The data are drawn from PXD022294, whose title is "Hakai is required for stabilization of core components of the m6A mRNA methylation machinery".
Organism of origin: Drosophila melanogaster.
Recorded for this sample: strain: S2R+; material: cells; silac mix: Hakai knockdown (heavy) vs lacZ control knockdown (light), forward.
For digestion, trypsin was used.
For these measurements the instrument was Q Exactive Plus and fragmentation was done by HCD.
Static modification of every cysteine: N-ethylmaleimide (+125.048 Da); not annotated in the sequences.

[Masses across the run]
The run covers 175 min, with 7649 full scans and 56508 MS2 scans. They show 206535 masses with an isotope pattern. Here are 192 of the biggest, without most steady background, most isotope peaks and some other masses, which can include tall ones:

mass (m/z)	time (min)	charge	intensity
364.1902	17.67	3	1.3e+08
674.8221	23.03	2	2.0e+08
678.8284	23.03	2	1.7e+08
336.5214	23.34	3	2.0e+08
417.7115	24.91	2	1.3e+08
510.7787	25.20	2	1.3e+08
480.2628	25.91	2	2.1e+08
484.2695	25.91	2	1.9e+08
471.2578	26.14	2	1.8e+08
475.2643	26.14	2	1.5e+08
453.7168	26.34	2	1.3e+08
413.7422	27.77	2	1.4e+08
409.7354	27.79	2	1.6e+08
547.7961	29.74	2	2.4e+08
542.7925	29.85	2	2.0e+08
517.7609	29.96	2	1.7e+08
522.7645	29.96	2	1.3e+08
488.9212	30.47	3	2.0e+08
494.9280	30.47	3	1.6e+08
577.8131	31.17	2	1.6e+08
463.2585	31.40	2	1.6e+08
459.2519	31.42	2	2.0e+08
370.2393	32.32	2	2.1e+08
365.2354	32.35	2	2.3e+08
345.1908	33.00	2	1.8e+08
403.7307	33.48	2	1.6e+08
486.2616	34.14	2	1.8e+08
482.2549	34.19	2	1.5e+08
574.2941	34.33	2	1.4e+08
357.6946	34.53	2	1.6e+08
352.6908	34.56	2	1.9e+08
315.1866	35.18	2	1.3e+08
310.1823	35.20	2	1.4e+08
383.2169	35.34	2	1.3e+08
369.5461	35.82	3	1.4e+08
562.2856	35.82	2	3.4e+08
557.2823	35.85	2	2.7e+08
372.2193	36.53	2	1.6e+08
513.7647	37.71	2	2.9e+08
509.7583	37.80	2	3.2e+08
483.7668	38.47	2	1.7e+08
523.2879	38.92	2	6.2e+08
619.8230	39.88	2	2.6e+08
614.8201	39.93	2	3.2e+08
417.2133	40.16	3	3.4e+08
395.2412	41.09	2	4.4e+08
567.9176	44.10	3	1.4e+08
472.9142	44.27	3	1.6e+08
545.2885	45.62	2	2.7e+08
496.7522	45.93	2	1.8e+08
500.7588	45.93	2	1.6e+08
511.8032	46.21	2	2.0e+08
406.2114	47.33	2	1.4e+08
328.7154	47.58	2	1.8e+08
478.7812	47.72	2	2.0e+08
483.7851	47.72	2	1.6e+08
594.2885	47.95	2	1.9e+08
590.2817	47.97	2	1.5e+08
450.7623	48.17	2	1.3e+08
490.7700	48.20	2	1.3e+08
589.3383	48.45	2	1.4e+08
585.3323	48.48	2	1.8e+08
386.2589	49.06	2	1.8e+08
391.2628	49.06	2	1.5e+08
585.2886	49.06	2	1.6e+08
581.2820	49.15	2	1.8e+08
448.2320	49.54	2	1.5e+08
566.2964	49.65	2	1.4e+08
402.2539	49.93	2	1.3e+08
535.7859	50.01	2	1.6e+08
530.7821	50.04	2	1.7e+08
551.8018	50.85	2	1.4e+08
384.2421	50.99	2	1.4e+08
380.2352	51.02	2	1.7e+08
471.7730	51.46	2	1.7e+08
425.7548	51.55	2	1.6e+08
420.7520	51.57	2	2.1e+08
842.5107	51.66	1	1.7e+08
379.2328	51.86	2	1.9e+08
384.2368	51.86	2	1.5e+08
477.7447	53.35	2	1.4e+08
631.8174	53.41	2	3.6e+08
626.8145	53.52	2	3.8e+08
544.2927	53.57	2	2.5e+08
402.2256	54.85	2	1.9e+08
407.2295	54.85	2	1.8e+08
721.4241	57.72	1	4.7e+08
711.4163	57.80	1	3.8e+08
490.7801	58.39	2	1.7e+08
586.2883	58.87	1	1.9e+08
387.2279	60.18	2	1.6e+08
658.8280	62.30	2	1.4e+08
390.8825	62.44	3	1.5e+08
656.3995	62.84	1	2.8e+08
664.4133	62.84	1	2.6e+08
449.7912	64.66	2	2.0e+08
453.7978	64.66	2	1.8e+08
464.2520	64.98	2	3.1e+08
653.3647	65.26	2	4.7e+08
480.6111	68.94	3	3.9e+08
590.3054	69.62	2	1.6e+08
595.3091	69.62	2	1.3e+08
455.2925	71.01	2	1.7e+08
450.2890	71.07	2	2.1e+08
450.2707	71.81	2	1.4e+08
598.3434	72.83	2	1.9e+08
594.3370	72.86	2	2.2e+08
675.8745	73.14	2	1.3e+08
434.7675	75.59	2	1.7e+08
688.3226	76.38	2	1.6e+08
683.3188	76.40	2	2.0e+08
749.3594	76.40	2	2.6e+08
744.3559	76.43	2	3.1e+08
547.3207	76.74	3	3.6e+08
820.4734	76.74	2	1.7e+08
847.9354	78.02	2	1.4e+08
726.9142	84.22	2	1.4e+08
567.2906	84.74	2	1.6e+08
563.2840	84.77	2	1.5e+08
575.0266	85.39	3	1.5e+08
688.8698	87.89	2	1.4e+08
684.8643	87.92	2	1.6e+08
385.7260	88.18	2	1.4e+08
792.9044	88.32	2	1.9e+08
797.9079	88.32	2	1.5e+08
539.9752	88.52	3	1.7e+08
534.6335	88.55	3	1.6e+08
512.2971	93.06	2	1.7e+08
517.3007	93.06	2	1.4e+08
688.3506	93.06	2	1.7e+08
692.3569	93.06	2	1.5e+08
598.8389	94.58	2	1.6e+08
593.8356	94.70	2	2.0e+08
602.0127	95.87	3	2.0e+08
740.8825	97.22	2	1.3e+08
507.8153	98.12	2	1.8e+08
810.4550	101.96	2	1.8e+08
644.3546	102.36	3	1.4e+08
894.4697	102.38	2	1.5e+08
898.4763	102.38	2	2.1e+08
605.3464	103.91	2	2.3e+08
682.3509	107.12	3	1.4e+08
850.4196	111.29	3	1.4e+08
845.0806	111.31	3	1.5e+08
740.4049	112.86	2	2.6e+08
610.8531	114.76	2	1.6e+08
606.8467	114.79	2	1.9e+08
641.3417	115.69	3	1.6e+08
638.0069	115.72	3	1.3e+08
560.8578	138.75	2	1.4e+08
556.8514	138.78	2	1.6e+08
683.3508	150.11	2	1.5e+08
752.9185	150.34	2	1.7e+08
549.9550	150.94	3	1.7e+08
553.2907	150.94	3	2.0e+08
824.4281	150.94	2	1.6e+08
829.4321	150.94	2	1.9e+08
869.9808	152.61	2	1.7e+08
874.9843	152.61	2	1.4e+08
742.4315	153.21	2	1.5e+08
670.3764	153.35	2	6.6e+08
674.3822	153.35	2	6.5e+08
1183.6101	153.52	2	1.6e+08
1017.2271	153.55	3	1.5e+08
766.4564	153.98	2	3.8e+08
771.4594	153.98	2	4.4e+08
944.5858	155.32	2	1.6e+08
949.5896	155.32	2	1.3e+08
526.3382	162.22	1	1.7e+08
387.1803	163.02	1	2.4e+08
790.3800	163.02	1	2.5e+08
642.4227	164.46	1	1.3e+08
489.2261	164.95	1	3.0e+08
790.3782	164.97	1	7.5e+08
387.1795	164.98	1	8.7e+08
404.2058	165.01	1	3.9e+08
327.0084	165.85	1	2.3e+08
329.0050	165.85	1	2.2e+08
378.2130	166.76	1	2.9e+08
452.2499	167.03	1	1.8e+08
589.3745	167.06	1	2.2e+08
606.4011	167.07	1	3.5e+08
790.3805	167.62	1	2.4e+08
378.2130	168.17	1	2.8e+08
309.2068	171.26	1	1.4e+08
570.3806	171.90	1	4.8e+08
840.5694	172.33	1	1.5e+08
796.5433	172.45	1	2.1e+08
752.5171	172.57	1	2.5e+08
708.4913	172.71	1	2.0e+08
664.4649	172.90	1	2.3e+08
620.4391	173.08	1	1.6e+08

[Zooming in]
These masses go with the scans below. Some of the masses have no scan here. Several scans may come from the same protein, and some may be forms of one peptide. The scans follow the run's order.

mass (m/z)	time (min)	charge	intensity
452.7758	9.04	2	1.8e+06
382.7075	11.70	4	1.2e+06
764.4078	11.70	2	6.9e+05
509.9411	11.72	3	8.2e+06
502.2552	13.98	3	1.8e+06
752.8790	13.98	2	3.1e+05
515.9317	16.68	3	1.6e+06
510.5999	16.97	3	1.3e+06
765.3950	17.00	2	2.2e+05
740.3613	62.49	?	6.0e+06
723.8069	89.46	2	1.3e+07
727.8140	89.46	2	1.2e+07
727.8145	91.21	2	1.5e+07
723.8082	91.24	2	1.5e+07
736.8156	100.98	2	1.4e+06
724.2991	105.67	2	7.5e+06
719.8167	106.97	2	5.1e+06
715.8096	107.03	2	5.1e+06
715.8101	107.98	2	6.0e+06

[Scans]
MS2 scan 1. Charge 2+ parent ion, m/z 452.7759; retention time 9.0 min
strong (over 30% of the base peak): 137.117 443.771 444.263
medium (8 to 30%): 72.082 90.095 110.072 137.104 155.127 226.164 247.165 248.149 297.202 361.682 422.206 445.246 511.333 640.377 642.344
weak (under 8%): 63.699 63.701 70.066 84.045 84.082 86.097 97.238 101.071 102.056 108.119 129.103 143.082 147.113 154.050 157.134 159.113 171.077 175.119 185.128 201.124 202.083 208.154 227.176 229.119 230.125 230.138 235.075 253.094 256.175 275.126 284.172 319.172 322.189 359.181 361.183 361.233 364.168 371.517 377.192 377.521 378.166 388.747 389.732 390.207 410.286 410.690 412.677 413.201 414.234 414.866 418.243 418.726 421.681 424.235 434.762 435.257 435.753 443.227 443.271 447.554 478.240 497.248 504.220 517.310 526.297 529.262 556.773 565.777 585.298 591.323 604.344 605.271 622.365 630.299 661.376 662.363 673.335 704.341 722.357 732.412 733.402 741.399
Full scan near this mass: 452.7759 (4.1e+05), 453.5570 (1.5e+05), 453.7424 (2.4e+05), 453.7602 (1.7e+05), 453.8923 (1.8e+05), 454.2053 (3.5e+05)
Ion assignments: 155.13 -> y1 +K[Label:13C(6)15N(2)], 226.16 -> y2 +A, 297.20 -> y3 +A, 410.29 -> y4 +I, 511.33 -> y5 +T, 640.38 -> y6 +E, 388.75 -> y7^2 +K[Label:13C(6)15N(2)], 137.12 -> y1-H2O, 208.15 -> y2-H2O, 622.37 -> y6-H2O, 247.17 -> b2-H2O, 248.15 -> b2-NH3, 377.19 -> b3-NH3, 478.24 -> b4-NH3, 591.32 -> b5-NH3, 661.38 -> b6-H2O, 662.36 -> b6-NH3, 732.41 -> b7-H2O, 733.40 -> b7-NH3, 101.07 -> a1, 443.77 -> p-H2O^2, 444.26 -> p-NH3^2, 143.08 -> int AA, 157.13 -> int IA-CO, 185.13 -> int IA, 84.05 -> immonium E-H2O, 86.10 -> immonium L/I, 102.06 -> immonium E
Assignment: QK[Label:13C(6)15N(2)]ETIAAK[Label:13C(6)15N(2)] 99%
From: Heat shock 70 kDa protein cognate 4 (Hsc70-4, P11147)

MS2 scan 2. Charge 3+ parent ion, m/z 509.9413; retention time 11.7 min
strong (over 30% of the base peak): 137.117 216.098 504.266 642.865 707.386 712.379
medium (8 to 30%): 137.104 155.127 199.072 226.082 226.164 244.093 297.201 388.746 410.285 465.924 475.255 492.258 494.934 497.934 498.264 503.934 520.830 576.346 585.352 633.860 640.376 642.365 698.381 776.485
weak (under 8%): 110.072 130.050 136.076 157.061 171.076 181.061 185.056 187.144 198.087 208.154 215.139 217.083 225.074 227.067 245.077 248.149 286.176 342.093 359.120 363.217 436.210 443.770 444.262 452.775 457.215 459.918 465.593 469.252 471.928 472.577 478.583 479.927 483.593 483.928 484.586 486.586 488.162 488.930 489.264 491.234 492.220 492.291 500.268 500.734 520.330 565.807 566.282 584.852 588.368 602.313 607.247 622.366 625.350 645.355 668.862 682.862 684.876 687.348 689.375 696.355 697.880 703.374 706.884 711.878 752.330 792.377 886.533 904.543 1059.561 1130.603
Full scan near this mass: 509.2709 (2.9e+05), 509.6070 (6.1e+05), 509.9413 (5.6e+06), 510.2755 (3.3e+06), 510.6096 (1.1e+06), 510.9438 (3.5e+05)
Against scan 1, this peptide measures about 623.26 Da heavier. Recurring here: scan 1's y1, y2, y3, y4, y6 and y7^2.
Ion assignments: 155.13 -> y1 +K[Label:13C(6)15N(2)], 226.16 -> y2 +A, 297.20 -> y3 +A, 410.29 -> y4 +I, 640.38 -> y6 +ET, 776.49 -> y7 +K[Label:13C(6)15N(2)], 388.75 -> y7^2, 904.54 -> y8 +Q, 452.78 -> y8^2, 520.83 -> y9^2 +K[Label:13C(6)15N(2)], 585.35 -> y10^2 +E, 642.87 -> y11^2 +D, 707.39 -> y12^2 +E, 471.93 -> y12^3, 244.09 -> b2 +NE, 359.12 -> b3 +D, 488.16 -> b4 +E, 752.33 -> b6 +K[Label:13C(6)15N(2)]Q, 687.35 -> b12^2, 137.12 -> y1-H2O, 208.15 -> y2-H2O, 622.37 -> y6-H2O, 886.53 -> y8-H2O, 443.77 -> y8-H2O^2, 444.26 -> y8-NH3^2, 576.35 -> y10-H2O^2, 633.86 -> y11-H2O^2, 698.38 -> y12-H2O^2, 226.08 -> b2-H2O, 227.07 -> b2-NH3, 342.09 -> b3-NH3, 607.25 -> b5-NH3, 436.21 -> b7-NH3^2, 500.73 -> b8-NH3^2, 216.10 -> a2, 503.93 -> p-H2O^3, 504.27 -> p-NH3^3, 187.14 -> int TI-CO, 215.14 -> int TI, 217.08 -> int ED-CO, 245.08 -> int ED, 286.18 -> int TIA
Assignment: NEDEK[Label:13C(6)15N(2)]QK[Label:13C(6)15N(2)]ETIAAK[Label:13C(6)15N(2)] 99%
From: Heat shock 70 kDa protein cognate 4 (Hsc70-4, P11147)

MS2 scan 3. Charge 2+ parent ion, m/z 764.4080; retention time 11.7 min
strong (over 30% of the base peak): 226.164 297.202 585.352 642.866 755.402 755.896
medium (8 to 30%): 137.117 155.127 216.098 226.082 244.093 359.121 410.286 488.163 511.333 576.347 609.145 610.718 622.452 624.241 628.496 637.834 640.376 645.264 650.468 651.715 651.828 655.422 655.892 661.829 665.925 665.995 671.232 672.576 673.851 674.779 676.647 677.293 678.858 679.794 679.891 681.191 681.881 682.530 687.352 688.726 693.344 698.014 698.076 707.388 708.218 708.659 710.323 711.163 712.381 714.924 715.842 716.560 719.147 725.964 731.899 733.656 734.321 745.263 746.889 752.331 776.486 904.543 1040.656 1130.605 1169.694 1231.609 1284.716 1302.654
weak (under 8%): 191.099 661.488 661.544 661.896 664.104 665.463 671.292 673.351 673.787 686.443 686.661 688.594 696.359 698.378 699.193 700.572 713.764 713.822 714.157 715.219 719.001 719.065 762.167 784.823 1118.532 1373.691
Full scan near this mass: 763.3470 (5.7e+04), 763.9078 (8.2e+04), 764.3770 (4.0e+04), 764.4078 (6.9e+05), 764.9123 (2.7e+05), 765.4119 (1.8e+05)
The same neutral mass as scan 2, at another charge and at about the same time. Shared peaks include that scan's y3, y4, y6, y7, y8, y10^2, y11^2 and y12^2.
Ion assignments: 155.13 -> y1 +K[Label:13C(6)15N(2)], 226.16 -> y2 +A, 297.20 -> y3 +A, 410.29 -> y4 +I, 511.33 -> y5 +T, 640.38 -> y6 +E, 776.49 -> y7 +K[Label:13C(6)15N(2)], 904.54 -> y8 +Q, 1040.66 -> y9 +K[Label:13C(6)15N(2)], 1169.69 -> y10 +E, 585.35 -> y10^2, 1284.72 -> y11 +D, 642.87 -> y11^2, 707.39 -> y12^2 +E, 244.09 -> b2 +NE, 359.12 -> b3 +D, 488.16 -> b4 +E, 752.33 -> b6 +K[Label:13C(6)15N(2)]Q, 1118.53 -> b9 +K[Label:13C(6)15N(2)]ET, 1231.61 -> b10 +I, 1302.65 -> b11 +A, 651.83 -> b11^2, 1373.69 -> b12 +A, 687.35 -> b12^2, 137.12 -> y1-H2O, 576.35 -> y10-H2O^2, 698.38 -> y12-H2O^2, 226.08 -> b2-H2O, 734.32 -> b6-H2O, 216.10 -> a2, 755.40 -> p-H2O^2, 755.90 -> p-NH3^2
Assignment: NEDEK[Label:13C(6)15N(2)]QK[Label:13C(6)15N(2)]ETIAAK[Label:13C(6)15N(2)] 99%
From: Heat shock 70 kDa protein cognate 4 (Hsc70-4, P11147)

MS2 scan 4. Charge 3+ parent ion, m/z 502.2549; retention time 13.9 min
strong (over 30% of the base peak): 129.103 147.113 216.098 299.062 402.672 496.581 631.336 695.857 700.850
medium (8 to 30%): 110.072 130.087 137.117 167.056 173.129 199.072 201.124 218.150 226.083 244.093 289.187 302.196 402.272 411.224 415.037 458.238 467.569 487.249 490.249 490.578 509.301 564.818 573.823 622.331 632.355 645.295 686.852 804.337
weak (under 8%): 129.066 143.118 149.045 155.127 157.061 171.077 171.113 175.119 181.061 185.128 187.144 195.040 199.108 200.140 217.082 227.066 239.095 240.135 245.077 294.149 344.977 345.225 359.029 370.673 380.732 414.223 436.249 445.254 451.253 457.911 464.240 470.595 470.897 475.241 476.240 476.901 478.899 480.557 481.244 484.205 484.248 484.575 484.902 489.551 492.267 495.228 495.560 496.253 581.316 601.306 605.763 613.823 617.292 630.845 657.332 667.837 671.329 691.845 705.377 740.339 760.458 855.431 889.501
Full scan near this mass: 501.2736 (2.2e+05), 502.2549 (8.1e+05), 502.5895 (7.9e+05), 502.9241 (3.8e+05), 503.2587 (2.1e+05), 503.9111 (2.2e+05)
Against scan 3, the neutral mass is about 23.06 Da lighter. Recurring here: that scan's b2. Shifted by that mass, divided by the ion's charge: scan 3's y10^2 to 573.82, y11^2 to 631.34, y12^2 to 695.86.
Ion assignments: 147.11 -> y1 +K, 218.15 -> y2 +A, 289.19 -> y3 +A, 402.27 -> y4 +I, 760.46 -> y7 +KET, 380.73 -> y7^2, 889.50 -> y8 +Q[Deamidated], 445.25 -> y8^2, 509.30 -> y9^2 +K, 573.82 -> y10^2 +E, 631.34 -> y11^2 +D, 695.86 -> y12^2 +E, 464.24 -> y12^3, 244.09 -> b2 +NE, 129.10 -> y1-H2O, 130.09 -> y1-NH3, 200.14 -> y2-H2O, 201.12 -> y2-NH3, 436.25 -> y8-H2O^2, 564.82 -> y10-H2O^2, 622.33 -> y11-H2O^2, 686.85 -> y12-H2O^2, 226.08 -> b2-H2O, 227.07 -> b2-NH3, 216.10 -> a2, 496.25 -> p-H2O^3, 496.58 -> p-NH3^3, 185.13 -> int IA, 217.08 -> int ED-CO, 245.08 -> int ED
Assignment: NEDEKQ[Deamidated]KETIAAK 99%
From: Heat shock 70 kDa protein cognate 4 (Hsc70-4, P11147)

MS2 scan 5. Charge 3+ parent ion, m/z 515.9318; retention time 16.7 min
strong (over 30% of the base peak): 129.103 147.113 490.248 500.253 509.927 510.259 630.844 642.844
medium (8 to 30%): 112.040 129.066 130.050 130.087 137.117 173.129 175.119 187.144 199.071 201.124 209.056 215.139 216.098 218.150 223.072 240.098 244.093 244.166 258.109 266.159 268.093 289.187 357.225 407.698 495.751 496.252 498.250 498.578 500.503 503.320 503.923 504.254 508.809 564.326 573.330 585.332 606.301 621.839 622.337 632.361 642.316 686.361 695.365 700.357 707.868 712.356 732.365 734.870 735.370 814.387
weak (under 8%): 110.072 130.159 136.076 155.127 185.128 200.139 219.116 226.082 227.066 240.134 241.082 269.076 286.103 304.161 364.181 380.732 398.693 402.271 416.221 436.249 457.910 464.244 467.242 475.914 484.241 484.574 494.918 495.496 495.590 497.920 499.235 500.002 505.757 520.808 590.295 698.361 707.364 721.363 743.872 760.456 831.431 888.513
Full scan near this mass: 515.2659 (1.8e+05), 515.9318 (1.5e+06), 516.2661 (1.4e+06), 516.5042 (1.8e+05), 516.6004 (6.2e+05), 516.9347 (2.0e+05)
Against scan 4, this peptide measures about 41.03 Da heavier. Shared peaks include that scan's y1, y2, y3, y4, y7 and y7^2.
Ion assignments: 147.11 -> y1 +K, 218.15 -> y2 +A, 289.19 -> y3 +A, 402.27 -> y4 +I, 503.32 -> y5 +T, 632.36 -> y6 +E, 760.46 -> y7 +K, 380.73 -> y7^2, 888.51 -> y8 +Q, 508.81 -> y9^2 +K, 573.33 -> y10^2 +E, 630.84 -> y11^2 +D, 695.37 -> y12^2 +E, 286.10 -> b2 +[Acetyl]-NE, 129.10 -> y1-H2O, 130.09 -> y1-NH3, 200.14 -> y2-H2O, 201.12 -> y2-NH3, 436.25 -> y8-NH3^2, 564.33 -> y10-H2O^2, 621.84 -> y11-H2O^2, 686.36 -> y12-H2O^2, 268.09 -> b2-H2O, 269.08 -> b2-NH3, 129.07 -> a1, 258.11 -> a2, 509.93 -> p-H2O^3, 510.26 -> p-NH3^3, 185.13 -> int IA, 187.14 -> int TI-CO, 215.14 -> int TI, 622.34 -> y11-H2O^2+i
Assignment: [Acetyl]-NEDEKQKETIAAK 80%; else anything else 20%
From: Heat shock 70 kDa protein cognate 4 (Hsc70-4, P11147), if the peptide is right

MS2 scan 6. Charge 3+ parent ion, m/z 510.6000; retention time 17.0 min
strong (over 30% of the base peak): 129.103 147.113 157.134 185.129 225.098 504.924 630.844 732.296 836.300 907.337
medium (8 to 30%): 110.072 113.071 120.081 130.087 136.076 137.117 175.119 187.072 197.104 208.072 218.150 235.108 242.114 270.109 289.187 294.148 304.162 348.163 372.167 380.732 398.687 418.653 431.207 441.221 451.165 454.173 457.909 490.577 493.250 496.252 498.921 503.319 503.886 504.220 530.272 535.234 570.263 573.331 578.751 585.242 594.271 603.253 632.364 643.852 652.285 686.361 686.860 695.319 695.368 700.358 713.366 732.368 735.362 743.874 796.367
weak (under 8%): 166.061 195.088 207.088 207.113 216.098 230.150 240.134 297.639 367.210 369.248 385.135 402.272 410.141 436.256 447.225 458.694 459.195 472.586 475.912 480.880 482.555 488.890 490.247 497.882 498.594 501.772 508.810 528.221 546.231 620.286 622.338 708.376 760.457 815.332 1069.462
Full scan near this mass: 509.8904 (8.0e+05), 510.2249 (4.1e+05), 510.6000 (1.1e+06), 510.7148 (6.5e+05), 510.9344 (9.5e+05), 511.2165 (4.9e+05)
Against scan 4, this peptide measures about 25.04 Da heavier. Shared peaks include that scan's y1, y2, y3, y4, y7 and y7^2.
Ion assignments: 147.11 -> y1 +K, 218.15 -> y2 +A, 289.19 -> y3 +A, 402.27 -> y4 +I, 503.32 -> y5 +T, 632.36 -> y6 +E, 760.46 -> y7 +K, 380.73 -> y7^2, 508.81 -> y9^2 +KQ, 573.33 -> y10^2 +E, 630.84 -> y11^2 +D, 695.37 -> y12^2 +E, 270.11 -> b2 +[Delta:H(2)C(2)]-NE, 385.14 -> b3 +D, 129.10 -> y1-H2O, 130.09 -> y1-NH3, 686.36 -> y12-H2O^2, 113.07 -> a1, 242.11 -> a2, 504.92 -> p-NH3^3, 686.86 -> y12-H2O^2+i
Assignment: [Delta:H(2)C(2)]-NEDEKQKETIAAK 85%; else anything else 15%
From: Heat shock 70 kDa protein cognate 4 (Hsc70-4, P11147)

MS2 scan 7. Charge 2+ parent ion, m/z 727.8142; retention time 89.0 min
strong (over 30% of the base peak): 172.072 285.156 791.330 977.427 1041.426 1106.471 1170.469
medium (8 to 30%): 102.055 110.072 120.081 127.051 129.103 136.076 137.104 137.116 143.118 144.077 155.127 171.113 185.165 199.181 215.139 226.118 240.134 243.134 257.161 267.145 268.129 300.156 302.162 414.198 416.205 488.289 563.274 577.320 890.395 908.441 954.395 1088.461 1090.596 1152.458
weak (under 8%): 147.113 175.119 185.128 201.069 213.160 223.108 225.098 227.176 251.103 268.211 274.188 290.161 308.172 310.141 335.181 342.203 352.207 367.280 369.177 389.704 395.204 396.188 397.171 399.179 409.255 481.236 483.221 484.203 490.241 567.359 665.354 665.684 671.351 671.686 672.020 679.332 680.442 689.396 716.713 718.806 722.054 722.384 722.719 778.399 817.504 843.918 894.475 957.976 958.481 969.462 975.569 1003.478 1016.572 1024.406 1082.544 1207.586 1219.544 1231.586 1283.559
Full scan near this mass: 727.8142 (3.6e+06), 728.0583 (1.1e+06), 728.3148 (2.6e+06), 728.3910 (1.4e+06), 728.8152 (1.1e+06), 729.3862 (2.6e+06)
Ion assignments: 155.13 -> y1 +K[Label:13C(6)15N(2)], 302.16 -> y2 +M[Oxidation], 416.21 -> y3 +N, 563.27 -> y4 +F, 791.33 -> y5 +C, 954.40 -> y6 +Y, 1041.43 -> y7 +S, 1170.47 -> y8 +E, 1283.56 -> y9 +L, 172.07 -> b2 +NG, 285.16 -> b3 +L, 414.20 -> b4 +E, 137.12 -> y1-H2O, 352.21 -> y3-CH4SO, 399.18 -> y3-NH3, 890.40 -> y6-CH4SO, 977.43 -> y7-CH4SO, 1024.41 -> y7-NH3, 1106.47 -> y8-CH4SO, 1152.46 -> y8-H2O, 267.15 -> b3-H2O, 268.13 -> b3-NH3, 396.19 -> b4-H2O, 397.17 -> b4-NH3, 483.22 -> b5-H2O, 484.20 -> b5-NH3, 144.08 -> a2, 257.16 -> a3, 718.81 -> p-H2O^2, 143.12 -> int GL-CO, 171.11 -> int GL, 215.14 -> int LE-CO, 223.11 -> int SY-CO, 243.13 -> int LE, 251.10 -> int SY, 300.16 -> int GLE, 102.06 -> immonium E, 120.08 -> immonium F, 136.08 -> immonium Y
Assignment: NGLESYCFNM[Oxidation]K[Label:13C(6)15N(2)] 99%
From: Heat shock 70 kDa protein cognate 4 (Hsc70-4, P11147)

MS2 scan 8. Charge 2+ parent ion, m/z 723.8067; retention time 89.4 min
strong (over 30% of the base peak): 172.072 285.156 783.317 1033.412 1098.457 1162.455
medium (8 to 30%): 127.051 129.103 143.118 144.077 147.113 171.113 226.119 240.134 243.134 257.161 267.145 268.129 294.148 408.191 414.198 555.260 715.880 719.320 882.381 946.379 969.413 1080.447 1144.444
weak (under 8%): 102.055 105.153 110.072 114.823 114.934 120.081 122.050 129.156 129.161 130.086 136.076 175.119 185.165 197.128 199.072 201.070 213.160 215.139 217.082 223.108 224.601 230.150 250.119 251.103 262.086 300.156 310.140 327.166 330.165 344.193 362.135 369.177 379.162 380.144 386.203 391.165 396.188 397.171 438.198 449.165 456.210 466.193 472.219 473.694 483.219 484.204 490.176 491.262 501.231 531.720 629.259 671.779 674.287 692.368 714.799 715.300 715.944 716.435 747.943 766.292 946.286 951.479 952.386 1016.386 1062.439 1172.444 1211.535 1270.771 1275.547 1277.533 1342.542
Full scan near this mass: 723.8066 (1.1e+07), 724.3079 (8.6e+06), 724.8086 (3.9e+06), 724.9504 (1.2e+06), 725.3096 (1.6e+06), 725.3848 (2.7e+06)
Against scan 7, the neutral mass is about 8.02 Da lighter. The peaks in common include scan 7's b2, b3 and b4. Shifted by that mass: that scan's y1 to 147.11, y2 to 294.15, y3 to 408.19, y4 to 555.26, y5 to 783.32.
Ion assignments: 147.11 -> y1 +K, 294.15 -> y2 +M[Oxidation], 408.19 -> y3 +N, 555.26 -> y4 +F, 783.32 -> y5 +C, 946.38 -> y6 +Y, 473.69 -> y6^2, 1033.41 -> y7 +S, 1162.46 -> y8 +E, 1275.55 -> y9 +L, 172.07 -> b2 +NG, 285.16 -> b3 +L, 414.20 -> b4 +E, 501.23 -> b5 +S, 129.10 -> y1-H2O, 130.09 -> y1-NH3, 230.15 -> y2-CH4SO, 344.19 -> y3-CH4SO, 391.17 -> y3-NH3, 491.26 -> y4-CH4SO, 719.32 -> y5-CH4SO, 766.29 -> y5-NH3, 882.38 -> y6-CH4SO, 969.41 -> y7-CH4SO, 1016.39 -> y7-NH3, 1098.46 -> y8-CH4SO, 1144.44 -> y8-H2O, 1211.54 -> y9-CH4SO, 267.15 -> b3-H2O, 268.13 -> b3-NH3, 396.19 -> b4-H2O, 397.17 -> b4-NH3, 483.22 -> b5-H2O, 484.20 -> b5-NH3, 144.08 -> a2, 257.16 -> a3, 386.20 -> a4, 714.80 -> p-H2O^2, 143.12 -> int GL-CO, 171.11 -> int GL, 199.07 -> int ES-H2O, 215.14 -> int LE-CO, 217.08 -> int ES, 223.11 -> int SY-CO, 243.13 -> int LE, 251.10 -> int SY, 262.09 -> int NM[Oxidation], 300.16 -> int GLE, 330.17 -> int LES, 362.14 -> int ESY-H2O, 380.14 -> int ESY, 490.18 -> int CFN, 102.06 -> immonium E, 120.08 -> immonium F, 136.08 -> immonium Y, 715.30 -> p-H2O^2+i
Assignment: NGLESYCFNM[Oxidation]K 99%
From: Heat shock 70 kDa protein cognate 4 (Hsc70-4, P11147)

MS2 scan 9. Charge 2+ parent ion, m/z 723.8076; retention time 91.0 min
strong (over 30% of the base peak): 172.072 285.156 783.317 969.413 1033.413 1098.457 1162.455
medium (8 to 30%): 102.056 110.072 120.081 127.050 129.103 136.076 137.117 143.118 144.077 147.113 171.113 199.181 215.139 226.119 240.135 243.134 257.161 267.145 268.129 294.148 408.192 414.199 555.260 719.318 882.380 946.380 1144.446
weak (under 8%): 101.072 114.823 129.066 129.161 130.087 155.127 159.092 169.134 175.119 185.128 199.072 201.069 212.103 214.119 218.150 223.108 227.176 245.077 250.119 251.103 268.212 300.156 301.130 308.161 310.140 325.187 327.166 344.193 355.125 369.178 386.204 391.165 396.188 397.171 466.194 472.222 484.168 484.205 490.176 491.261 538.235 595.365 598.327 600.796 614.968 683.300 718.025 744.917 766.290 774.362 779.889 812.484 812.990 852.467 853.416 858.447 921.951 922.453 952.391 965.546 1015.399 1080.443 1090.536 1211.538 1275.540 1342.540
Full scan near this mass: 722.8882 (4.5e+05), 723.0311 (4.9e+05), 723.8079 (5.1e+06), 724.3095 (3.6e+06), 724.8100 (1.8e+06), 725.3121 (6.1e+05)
Same precursor as scan 8, but 2 min later. Shared peaks include that scan's y2, y3, y4, y5, y6, y7, y8 and y9.
Ion assignments: 147.11 -> y1 +K, 294.15 -> y2 +M[Oxidation], 408.19 -> y3 +N, 555.26 -> y4 +F, 783.32 -> y5 +C, 946.38 -> y6 +Y, 1033.41 -> y7 +S, 1162.46 -> y8 +E, 1275.54 -> y9 +L, 172.07 -> b2 +NG, 285.16 -> b3 +L, 414.20 -> b4 +E, 129.10 -> y1-H2O, 130.09 -> y1-NH3, 344.19 -> y3-CH4SO, 391.17 -> y3-NH3, 491.26 -> y4-CH4SO, 538.24 -> y4-NH3, 719.32 -> y5-CH4SO, 766.29 -> y5-NH3, 882.38 -> y6-CH4SO, 969.41 -> y7-CH4SO, 1015.40 -> y7-H2O, 1098.46 -> y8-CH4SO, 1144.45 -> y8-H2O, 1211.54 -> y9-CH4SO, 267.15 -> b3-H2O, 268.13 -> b3-NH3, 396.19 -> b4-H2O, 397.17 -> b4-NH3, 484.21 -> b5-NH3, 144.08 -> a2, 257.16 -> a3, 386.20 -> a4, 143.12 -> int GL-CO, 171.11 -> int GL, 215.14 -> int LE-CO, 223.11 -> int SY-CO, 243.13 -> int LE, 251.10 -> int SY, 300.16 -> int GLE, 490.18 -> int CFN, 102.06 -> immonium E, 120.08 -> immonium F, 136.08 -> immonium Y
Assignment: NGLESYCFNM[Oxidation]K 99%
From: Heat shock 70 kDa protein cognate 4 (Hsc70-4, P11147)

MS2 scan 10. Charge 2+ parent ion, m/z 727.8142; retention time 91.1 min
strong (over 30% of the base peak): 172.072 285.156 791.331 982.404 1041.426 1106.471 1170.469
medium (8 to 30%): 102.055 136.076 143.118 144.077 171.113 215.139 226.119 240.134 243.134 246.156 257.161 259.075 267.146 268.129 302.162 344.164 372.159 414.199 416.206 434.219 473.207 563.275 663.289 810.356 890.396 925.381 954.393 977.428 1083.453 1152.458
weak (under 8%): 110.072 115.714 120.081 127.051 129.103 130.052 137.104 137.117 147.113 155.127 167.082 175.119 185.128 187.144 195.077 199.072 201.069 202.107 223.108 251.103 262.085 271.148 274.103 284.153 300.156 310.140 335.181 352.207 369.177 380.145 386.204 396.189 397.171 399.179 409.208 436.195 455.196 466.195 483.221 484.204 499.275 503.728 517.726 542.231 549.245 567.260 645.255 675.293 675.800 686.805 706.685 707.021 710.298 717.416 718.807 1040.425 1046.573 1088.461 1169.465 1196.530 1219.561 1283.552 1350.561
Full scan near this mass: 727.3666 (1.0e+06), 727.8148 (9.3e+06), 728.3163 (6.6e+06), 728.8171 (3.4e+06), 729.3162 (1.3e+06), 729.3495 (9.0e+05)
Same precursor as scan 7, but 2 min later. Recurring here: that scan's y2, y3, y4, y5, y6, y7, y8 and y9.
Ion assignments: 155.13 -> y1 +K[Label:13C(6)15N(2)], 302.16 -> y2 +M[Oxidation], 416.21 -> y3 +N, 563.28 -> y4 +F, 791.33 -> y5 +C, 954.39 -> y6 +Y, 1041.43 -> y7 +S, 1170.47 -> y8 +E, 1283.55 -> y9 +L, 172.07 -> b2 +NG, 285.16 -> b3 +L, 414.20 -> b4 +E, 137.12 -> y1-H2O, 284.15 -> y2-H2O, 352.21 -> y3-CH4SO, 399.18 -> y3-NH3, 499.28 -> y4-CH4SO, 890.40 -> y6-CH4SO, 977.43 -> y7-CH4SO, 1106.47 -> y8-CH4SO, 1152.46 -> y8-H2O, 1219.56 -> y9-CH4SO, 267.15 -> b3-H2O, 268.13 -> b3-NH3, 396.19 -> b4-H2O, 397.17 -> b4-NH3, 483.22 -> b5-H2O, 484.20 -> b5-NH3, 144.08 -> a2, 257.16 -> a3, 386.20 -> a4, 718.81 -> p-H2O^2, 143.12 -> int GL-CO, 171.11 -> int GL, 215.14 -> int LE-CO, 223.11 -> int SY-CO, 243.13 -> int LE, 251.10 -> int SY, 262.09 -> int NM[Oxidation], 300.16 -> int GLE, 380.15 -> int ESY, 102.06 -> immonium E, 120.08 -> immonium F, 136.08 -> immonium Y
Assignment: NGLESYCFNM[Oxidation]K[Label:13C(6)15N(2)] 99%
From: Heat shock 70 kDa protein cognate 4 (Hsc70-4, P11147)

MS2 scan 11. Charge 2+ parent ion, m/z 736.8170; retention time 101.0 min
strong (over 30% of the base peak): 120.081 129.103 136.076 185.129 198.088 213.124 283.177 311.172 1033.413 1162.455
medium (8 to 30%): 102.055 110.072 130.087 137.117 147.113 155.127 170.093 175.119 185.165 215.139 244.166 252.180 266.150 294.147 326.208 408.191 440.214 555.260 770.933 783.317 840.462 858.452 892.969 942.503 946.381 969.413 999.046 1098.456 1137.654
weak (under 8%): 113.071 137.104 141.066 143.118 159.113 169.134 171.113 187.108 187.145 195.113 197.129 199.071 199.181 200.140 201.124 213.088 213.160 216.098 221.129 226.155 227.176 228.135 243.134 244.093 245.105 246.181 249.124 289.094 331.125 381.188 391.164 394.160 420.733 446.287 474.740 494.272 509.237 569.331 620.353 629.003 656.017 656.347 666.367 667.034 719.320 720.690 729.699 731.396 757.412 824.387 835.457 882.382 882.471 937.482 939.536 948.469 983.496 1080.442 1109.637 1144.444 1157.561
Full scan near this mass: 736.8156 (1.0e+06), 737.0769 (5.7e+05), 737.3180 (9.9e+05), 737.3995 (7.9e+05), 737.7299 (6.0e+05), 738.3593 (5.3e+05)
Relative to scan 9, the neutral mass is about 26.02 Da heavier. Shared peaks include that scan's y1, y2, y3, y4, y5, y6, y7 and y8. Shifted by that mass: scan 9's b2 to 198.09, b3 to 311.17, b4 to 440.21.
Ion assignments: 147.11 -> y1 +K, 294.15 -> y2 +M[Oxidation], 408.19 -> y3 +N, 555.26 -> y4 +F, 783.32 -> y5 +C, 946.38 -> y6 +Y, 1033.41 -> y7 +S, 1162.46 -> y8 +E, 141.07 -> b1 +[Delta:H(2)C(2)]-N, 198.09 -> b2 +G, 311.17 -> b3 +L, 440.21 -> b4 +E, 129.10 -> y1-H2O, 130.09 -> y1-NH3, 391.16 -> y3-NH3, 719.32 -> y5-CH4SO, 882.38 -> y6-CH4SO, 969.41 -> y7-CH4SO, 1098.46 -> y8-CH4SO, 1144.44 -> y8-H2O, 509.24 -> b5-H2O, 113.07 -> a1, 170.09 -> a2, 283.18 -> a3, 102.06 -> immonium E, 120.08 -> immonium F, 136.08 -> immonium Y
Assignment: [Delta:H(2)C(2)]-NGLESYCFNM[Oxidation]K 90%
From: Heat shock 70 kDa protein cognate 4 (Hsc70-4, P11147)

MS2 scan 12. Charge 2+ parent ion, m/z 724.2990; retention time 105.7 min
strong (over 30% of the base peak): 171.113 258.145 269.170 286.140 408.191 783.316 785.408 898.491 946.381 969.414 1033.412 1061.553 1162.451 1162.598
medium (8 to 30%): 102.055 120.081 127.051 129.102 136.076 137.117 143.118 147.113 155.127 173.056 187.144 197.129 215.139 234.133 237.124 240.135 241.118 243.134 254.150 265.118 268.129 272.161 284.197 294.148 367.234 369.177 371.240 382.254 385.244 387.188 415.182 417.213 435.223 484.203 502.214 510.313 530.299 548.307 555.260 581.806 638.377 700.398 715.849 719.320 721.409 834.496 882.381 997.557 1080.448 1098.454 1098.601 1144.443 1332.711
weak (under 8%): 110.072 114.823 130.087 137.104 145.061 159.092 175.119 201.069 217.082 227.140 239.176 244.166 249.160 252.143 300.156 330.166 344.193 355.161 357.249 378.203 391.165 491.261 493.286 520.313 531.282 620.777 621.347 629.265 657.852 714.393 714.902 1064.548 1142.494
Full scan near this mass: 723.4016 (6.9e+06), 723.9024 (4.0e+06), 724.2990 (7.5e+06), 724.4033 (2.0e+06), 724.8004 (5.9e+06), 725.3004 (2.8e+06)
Relative to scan 9, this peptide measures about 0.98 Da heavier. The peaks in common include scan 9's y1, y2, y3, y4, y5, y6, y7 and y8. Moved by the same mass: scan 9's b2 to 173.06, b3 to 286.14, b4 to 415.18.
Ion assignments: 147.11 -> y1 +K, 294.15 -> y2 +M[Oxidation], 408.19 -> y3 +N, 555.26 -> y4 +F, 783.32 -> y5 +C, 946.38 -> y6 +Y, 1033.41 -> y7 +S, 1162.45 -> y8 +E, 173.06 -> b2 +N[Deamidated]G, 286.14 -> b3 +L, 415.18 -> b4 +E, 502.21 -> b5 +S, 129.10 -> y1-H2O, 130.09 -> y1-NH3, 344.19 -> y3-CH4SO, 391.17 -> y3-NH3, 491.26 -> y4-CH4SO, 719.32 -> y5-CH4SO, 882.38 -> y6-CH4SO, 969.41 -> y7-CH4SO, 1098.45 -> y8-CH4SO, 1144.44 -> y8-H2O, 629.27 -> y9-H2O^2, 268.13 -> b3-H2O, 484.20 -> b5-H2O, 145.06 -> a2, 258.15 -> a3, 387.19 -> a4, 300.16 -> int GLE, 330.17 -> int LES, 102.06 -> immonium E, 120.08 -> immonium F, 136.08 -> immonium Y
Assignment: N[Deamidated]GLESYCFNM[Oxidation]K 98%
From: Heat shock 70 kDa protein cognate 4 (Hsc70-4, P11147)

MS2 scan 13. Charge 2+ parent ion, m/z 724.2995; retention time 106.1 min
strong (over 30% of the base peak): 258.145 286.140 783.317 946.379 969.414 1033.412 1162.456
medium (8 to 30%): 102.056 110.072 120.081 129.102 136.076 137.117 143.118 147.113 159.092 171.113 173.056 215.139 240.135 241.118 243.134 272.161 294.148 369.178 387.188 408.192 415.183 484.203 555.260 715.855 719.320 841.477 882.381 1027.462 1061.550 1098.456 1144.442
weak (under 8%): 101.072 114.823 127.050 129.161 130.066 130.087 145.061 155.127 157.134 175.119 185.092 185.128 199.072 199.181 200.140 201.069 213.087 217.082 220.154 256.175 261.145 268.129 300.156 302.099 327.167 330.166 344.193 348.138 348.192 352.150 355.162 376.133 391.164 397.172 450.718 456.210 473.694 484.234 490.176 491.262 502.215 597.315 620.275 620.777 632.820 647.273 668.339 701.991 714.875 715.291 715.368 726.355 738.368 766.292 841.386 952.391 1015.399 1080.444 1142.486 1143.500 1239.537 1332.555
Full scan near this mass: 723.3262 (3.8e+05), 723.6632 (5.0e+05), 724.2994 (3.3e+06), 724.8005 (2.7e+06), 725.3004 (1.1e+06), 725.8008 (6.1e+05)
Same precursor as scan 12 and at about the same time. Shared peaks include that scan's y1, y2, y3, y4, y5, y6, y7 and y8.
Ion assignments: 147.11 -> y1 +K, 294.15 -> y2 +M[Oxidation], 408.19 -> y3 +N, 555.26 -> y4 +F, 783.32 -> y5 +C, 946.38 -> y6 +Y, 473.69 -> y6^2, 1033.41 -> y7 +S, 1162.46 -> y8 +E, 1332.56 -> y10 +GL, 173.06 -> b2 +N[Deamidated]G, 286.14 -> b3 +L, 415.18 -> b4 +E, 502.22 -> b5 +S, 129.10 -> y1-H2O, 130.09 -> y1-NH3, 344.19 -> y3-CH4SO, 391.16 -> y3-NH3, 491.26 -> y4-CH4SO, 719.32 -> y5-CH4SO, 766.29 -> y5-NH3, 882.38 -> y6-CH4SO, 969.41 -> y7-CH4SO, 1015.40 -> y7-H2O, 1098.46 -> y8-CH4SO, 1144.44 -> y8-H2O, 268.13 -> b3-H2O, 397.17 -> b4-H2O, 484.20 -> b5-H2O, 647.27 -> b6-H2O, 145.06 -> a2, 258.15 -> a3, 387.19 -> a4, 715.29 -> p-H2O^2, 143.12 -> int GL-CO, 171.11 -> int GL, 199.07 -> int ES-H2O, 215.14 -> int LE-CO, 217.08 -> int ES, 243.13 -> int LE, 300.16 -> int GLE, 330.17 -> int LES, 348.14 -> int CF-CO, 376.13 -> int CF, 490.18 -> int CFN, 102.06 -> immonium E, 120.08 -> immonium F, 136.08 -> immonium Y
Assignment: N[Deamidated]GLESYCFNM[Oxidation]K 99%
From: Heat shock 70 kDa protein cognate 4 (Hsc70-4, P11147)

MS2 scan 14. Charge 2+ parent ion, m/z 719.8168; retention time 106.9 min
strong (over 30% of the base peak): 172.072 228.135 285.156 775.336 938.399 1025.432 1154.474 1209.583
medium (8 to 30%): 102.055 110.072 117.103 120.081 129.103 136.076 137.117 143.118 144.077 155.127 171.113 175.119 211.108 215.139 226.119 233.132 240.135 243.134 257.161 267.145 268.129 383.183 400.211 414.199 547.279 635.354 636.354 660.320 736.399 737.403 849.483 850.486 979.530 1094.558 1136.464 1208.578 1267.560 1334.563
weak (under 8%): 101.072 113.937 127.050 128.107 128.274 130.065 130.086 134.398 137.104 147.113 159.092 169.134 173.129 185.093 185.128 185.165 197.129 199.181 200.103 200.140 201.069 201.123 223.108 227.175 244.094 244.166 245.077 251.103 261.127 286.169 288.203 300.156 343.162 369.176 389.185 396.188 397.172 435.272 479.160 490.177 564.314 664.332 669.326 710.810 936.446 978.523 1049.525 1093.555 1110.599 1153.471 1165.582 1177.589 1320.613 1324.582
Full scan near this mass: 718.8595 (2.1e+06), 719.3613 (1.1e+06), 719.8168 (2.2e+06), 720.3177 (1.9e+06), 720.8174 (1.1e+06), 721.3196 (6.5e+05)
Against scan 7, the neutral mass is about 15.99 Da lighter. Shared peaks include scan 7's b2, b3, b4 and y1. Moved by the same mass: scan 7's y2 to 286.17, y3 to 400.21, y4 to 547.28, y5 to 775.34, y6 to 938.40.
Ion assignments: 155.13 -> y1 +K[Label:13C(6)15N(2)], 286.17 -> y2 +M, 400.21 -> y3 +N, 547.28 -> y4 +F, 775.34 -> y5 +C, 938.40 -> y6 +Y, 1025.43 -> y7 +S, 1154.47 -> y8 +E, 1267.56 -> y9 +L, 1324.58 -> y10 +G, 172.07 -> b2 +NG, 285.16 -> b3 +L, 414.20 -> b4 +E, 1153.47 -> b9, 137.12 -> y1-H2O, 383.18 -> y3-NH3, 1136.46 -> y8-H2O, 267.15 -> b3-H2O, 268.13 -> b3-NH3, 396.19 -> b4-H2O, 397.17 -> b4-NH3, 144.08 -> a2, 257.16 -> a3, 710.81 -> p-H2O^2, 143.12 -> int GL-CO, 171.11 -> int GL, 215.14 -> int LE-CO, 223.11 -> int SY-CO, 243.13 -> int LE, 251.10 -> int SY, 300.16 -> int GLE, 479.16 -> int SYC, 490.18 -> int CFN, 102.06 -> immonium E, 120.08 -> immonium F, 136.08 -> immonium Y
Assignment: NGLESYCFNMK[Label:13C(6)15N(2)] 99%
From: Heat shock 70 kDa protein cognate 4 (Hsc70-4, P11147)

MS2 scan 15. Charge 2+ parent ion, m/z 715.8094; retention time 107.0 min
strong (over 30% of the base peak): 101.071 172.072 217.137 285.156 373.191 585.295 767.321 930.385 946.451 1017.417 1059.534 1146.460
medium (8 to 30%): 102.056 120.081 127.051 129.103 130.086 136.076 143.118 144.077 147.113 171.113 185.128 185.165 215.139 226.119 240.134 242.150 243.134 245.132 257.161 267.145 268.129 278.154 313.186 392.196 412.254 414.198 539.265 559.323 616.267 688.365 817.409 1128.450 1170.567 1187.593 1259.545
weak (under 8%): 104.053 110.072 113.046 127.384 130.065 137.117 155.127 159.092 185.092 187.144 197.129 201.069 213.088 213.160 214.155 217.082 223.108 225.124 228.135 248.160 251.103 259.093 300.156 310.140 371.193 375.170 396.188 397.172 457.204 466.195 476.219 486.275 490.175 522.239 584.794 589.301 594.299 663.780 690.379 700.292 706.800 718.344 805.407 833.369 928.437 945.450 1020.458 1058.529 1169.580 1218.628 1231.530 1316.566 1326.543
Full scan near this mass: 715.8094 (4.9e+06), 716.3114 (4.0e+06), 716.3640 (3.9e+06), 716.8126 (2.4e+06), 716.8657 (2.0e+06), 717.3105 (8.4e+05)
Against scan 14, the neutral mass is about 8.01 Da lighter. Shared peaks include that scan's b2, b3 and b4. Shifted by that mass: that scan's y1 to 147.11, y2 to 278.15, y3 to 392.20, y4 to 539.27, y5 to 767.32.
Ion assignments: 147.11 -> y1 +K, 278.15 -> y2 +M, 392.20 -> y3 +N, 539.27 -> y4 +F, 767.32 -> y5 +C, 930.39 -> y6 +Y, 1017.42 -> y7 +S, 1146.46 -> y8 +E, 1259.55 -> y9 +L, 1316.57 -> y10 +G, 172.07 -> b2 +NG, 285.16 -> b3 +L, 414.20 -> b4 +E, 129.10 -> y1-H2O, 130.09 -> y1-NH3, 375.17 -> y3-NH3, 522.24 -> y4-NH3, 1128.45 -> y8-H2O, 267.15 -> b3-H2O, 268.13 -> b3-NH3, 396.19 -> b4-H2O, 397.17 -> b4-NH3, 144.08 -> a2, 257.16 -> a3, 706.80 -> p-H2O^2, 143.12 -> int GL-CO, 171.11 -> int GL, 215.14 -> int LE-CO, 217.08 -> int ES, 223.11 -> int SY-CO, 225.12 -> int LE-H2O, 243.13 -> int LE, 251.10 -> int SY, 300.16 -> int GLE, 490.18 -> int CFN, 102.06 -> immonium E, 104.05 -> immonium M, 120.08 -> immonium F, 136.08 -> immonium Y
Assignment: NGLESYCFNMK 99%
From: Heat shock 70 kDa protein cognate 4 (Hsc70-4, P11147)

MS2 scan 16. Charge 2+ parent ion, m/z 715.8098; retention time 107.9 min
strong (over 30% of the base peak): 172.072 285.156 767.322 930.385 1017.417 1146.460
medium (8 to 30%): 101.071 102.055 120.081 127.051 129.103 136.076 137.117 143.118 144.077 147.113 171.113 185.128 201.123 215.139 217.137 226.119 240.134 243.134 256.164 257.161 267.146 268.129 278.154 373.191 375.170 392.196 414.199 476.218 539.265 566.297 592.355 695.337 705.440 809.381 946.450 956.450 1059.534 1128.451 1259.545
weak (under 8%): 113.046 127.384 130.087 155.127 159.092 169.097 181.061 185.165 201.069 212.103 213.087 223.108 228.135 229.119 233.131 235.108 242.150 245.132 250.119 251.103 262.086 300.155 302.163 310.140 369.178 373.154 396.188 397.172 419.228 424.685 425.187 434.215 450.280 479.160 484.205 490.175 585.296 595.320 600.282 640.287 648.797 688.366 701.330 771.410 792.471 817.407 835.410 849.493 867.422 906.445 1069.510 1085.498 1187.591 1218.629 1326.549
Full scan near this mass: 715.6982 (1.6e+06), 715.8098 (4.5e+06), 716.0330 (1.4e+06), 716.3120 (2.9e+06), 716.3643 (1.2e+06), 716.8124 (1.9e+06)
Same precursor as scan 15. Shared peaks include scan 15's y2, y3, y4, y5, y6, y7, y8 and y9.
Ion assignments: 147.11 -> y1 +K, 278.15 -> y2 +M, 392.20 -> y3 +N, 539.27 -> y4 +F, 767.32 -> y5 +C, 930.39 -> y6 +Y, 1017.42 -> y7 +S, 1146.46 -> y8 +E, 1259.55 -> y9 +L, 172.07 -> b2 +NG, 285.16 -> b3 +L, 414.20 -> b4 +E, 129.10 -> y1-H2O, 130.09 -> y1-NH3, 375.17 -> y3-NH3, 1128.45 -> y8-H2O, 267.15 -> b3-H2O, 268.13 -> b3-NH3, 396.19 -> b4-H2O, 397.17 -> b4-NH3, 484.21 -> b5-NH3, 144.08 -> a2, 257.16 -> a3, 143.12 -> int GL-CO, 171.11 -> int GL, 215.14 -> int LE-CO, 223.11 -> int SY-CO, 243.13 -> int LE, 251.10 -> int SY, 300.16 -> int GLE, 479.16 -> int SYC, 490.18 -> int CFN, 102.06 -> immonium E, 120.08 -> immonium F, 136.08 -> immonium Y
Assignment: NGLESYCFNMK 99%
From: Heat shock 70 kDa protein cognate 4 (Hsc70-4, P11147)

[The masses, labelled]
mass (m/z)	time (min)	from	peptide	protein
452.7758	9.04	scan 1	QK[Label:13C(6)15N(2)]ETIAAK[Label:13C(6)15N(2)]	Hsc70-4
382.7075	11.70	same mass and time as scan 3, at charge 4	NEDEK[Label:13C(6)15N(2)]QK[Label:13C(6)15N(2)]ETIAAK[Label:13C(6)15N(2)]	Hsc70-4
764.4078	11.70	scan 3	NEDEK[Label:13C(6)15N(2)]QK[Label:13C(6)15N(2)]ETIAAK[Label:13C(6)15N(2)]	Hsc70-4
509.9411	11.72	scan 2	NEDEK[Label:13C(6)15N(2)]QK[Label:13C(6)15N(2)]ETIAAK[Label:13C(6)15N(2)]	Hsc70-4
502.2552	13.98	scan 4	NEDEKQ[Deamidated]KETIAAK	Hsc70-4
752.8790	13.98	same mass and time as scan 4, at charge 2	NEDEKQ[Deamidated]KETIAAK	Hsc70-4
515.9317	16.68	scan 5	[Acetyl]-NEDEKQKETIAAK (uncertain)	Hsc70-4, if the peptide is right
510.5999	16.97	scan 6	[Delta:H(2)C(2)]-NEDEKQKETIAAK	Hsc70-4
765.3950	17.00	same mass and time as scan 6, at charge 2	[Delta:H(2)C(2)]-NEDEKQKETIAAK	Hsc70-4
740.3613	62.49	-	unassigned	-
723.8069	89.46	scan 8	NGLESYCFNM[Oxidation]K	Hsc70-4
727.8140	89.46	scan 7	NGLESYCFNM[Oxidation]K[Label:13C(6)15N(2)]	Hsc70-4
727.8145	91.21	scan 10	NGLESYCFNM[Oxidation]K[Label:13C(6)15N(2)]	Hsc70-4
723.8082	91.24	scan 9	NGLESYCFNM[Oxidation]K	Hsc70-4
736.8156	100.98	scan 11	[Delta:H(2)C(2)]-NGLESYCFNM[Oxidation]K	Hsc70-4
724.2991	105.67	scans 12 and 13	N[Deamidated]GLESYCFNM[Oxidation]K	Hsc70-4
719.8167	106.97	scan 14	NGLESYCFNMK[Label:13C(6)15N(2)]	Hsc70-4
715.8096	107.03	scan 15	NGLESYCFNMK	Hsc70-4
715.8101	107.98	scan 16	NGLESYCFNMK	Hsc70-4

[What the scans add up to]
- Scans 1, 2, 3, 4, 6, 7, 8, 9, 10, 11, 12, 13, 14, 15 and 16: 3 peptides of Heat shock 70 kDa protein cognate 4 (Hsc70-4, P11147). These scans cover residues 527-550 of its 651 residues. Scan 5 may belong here too.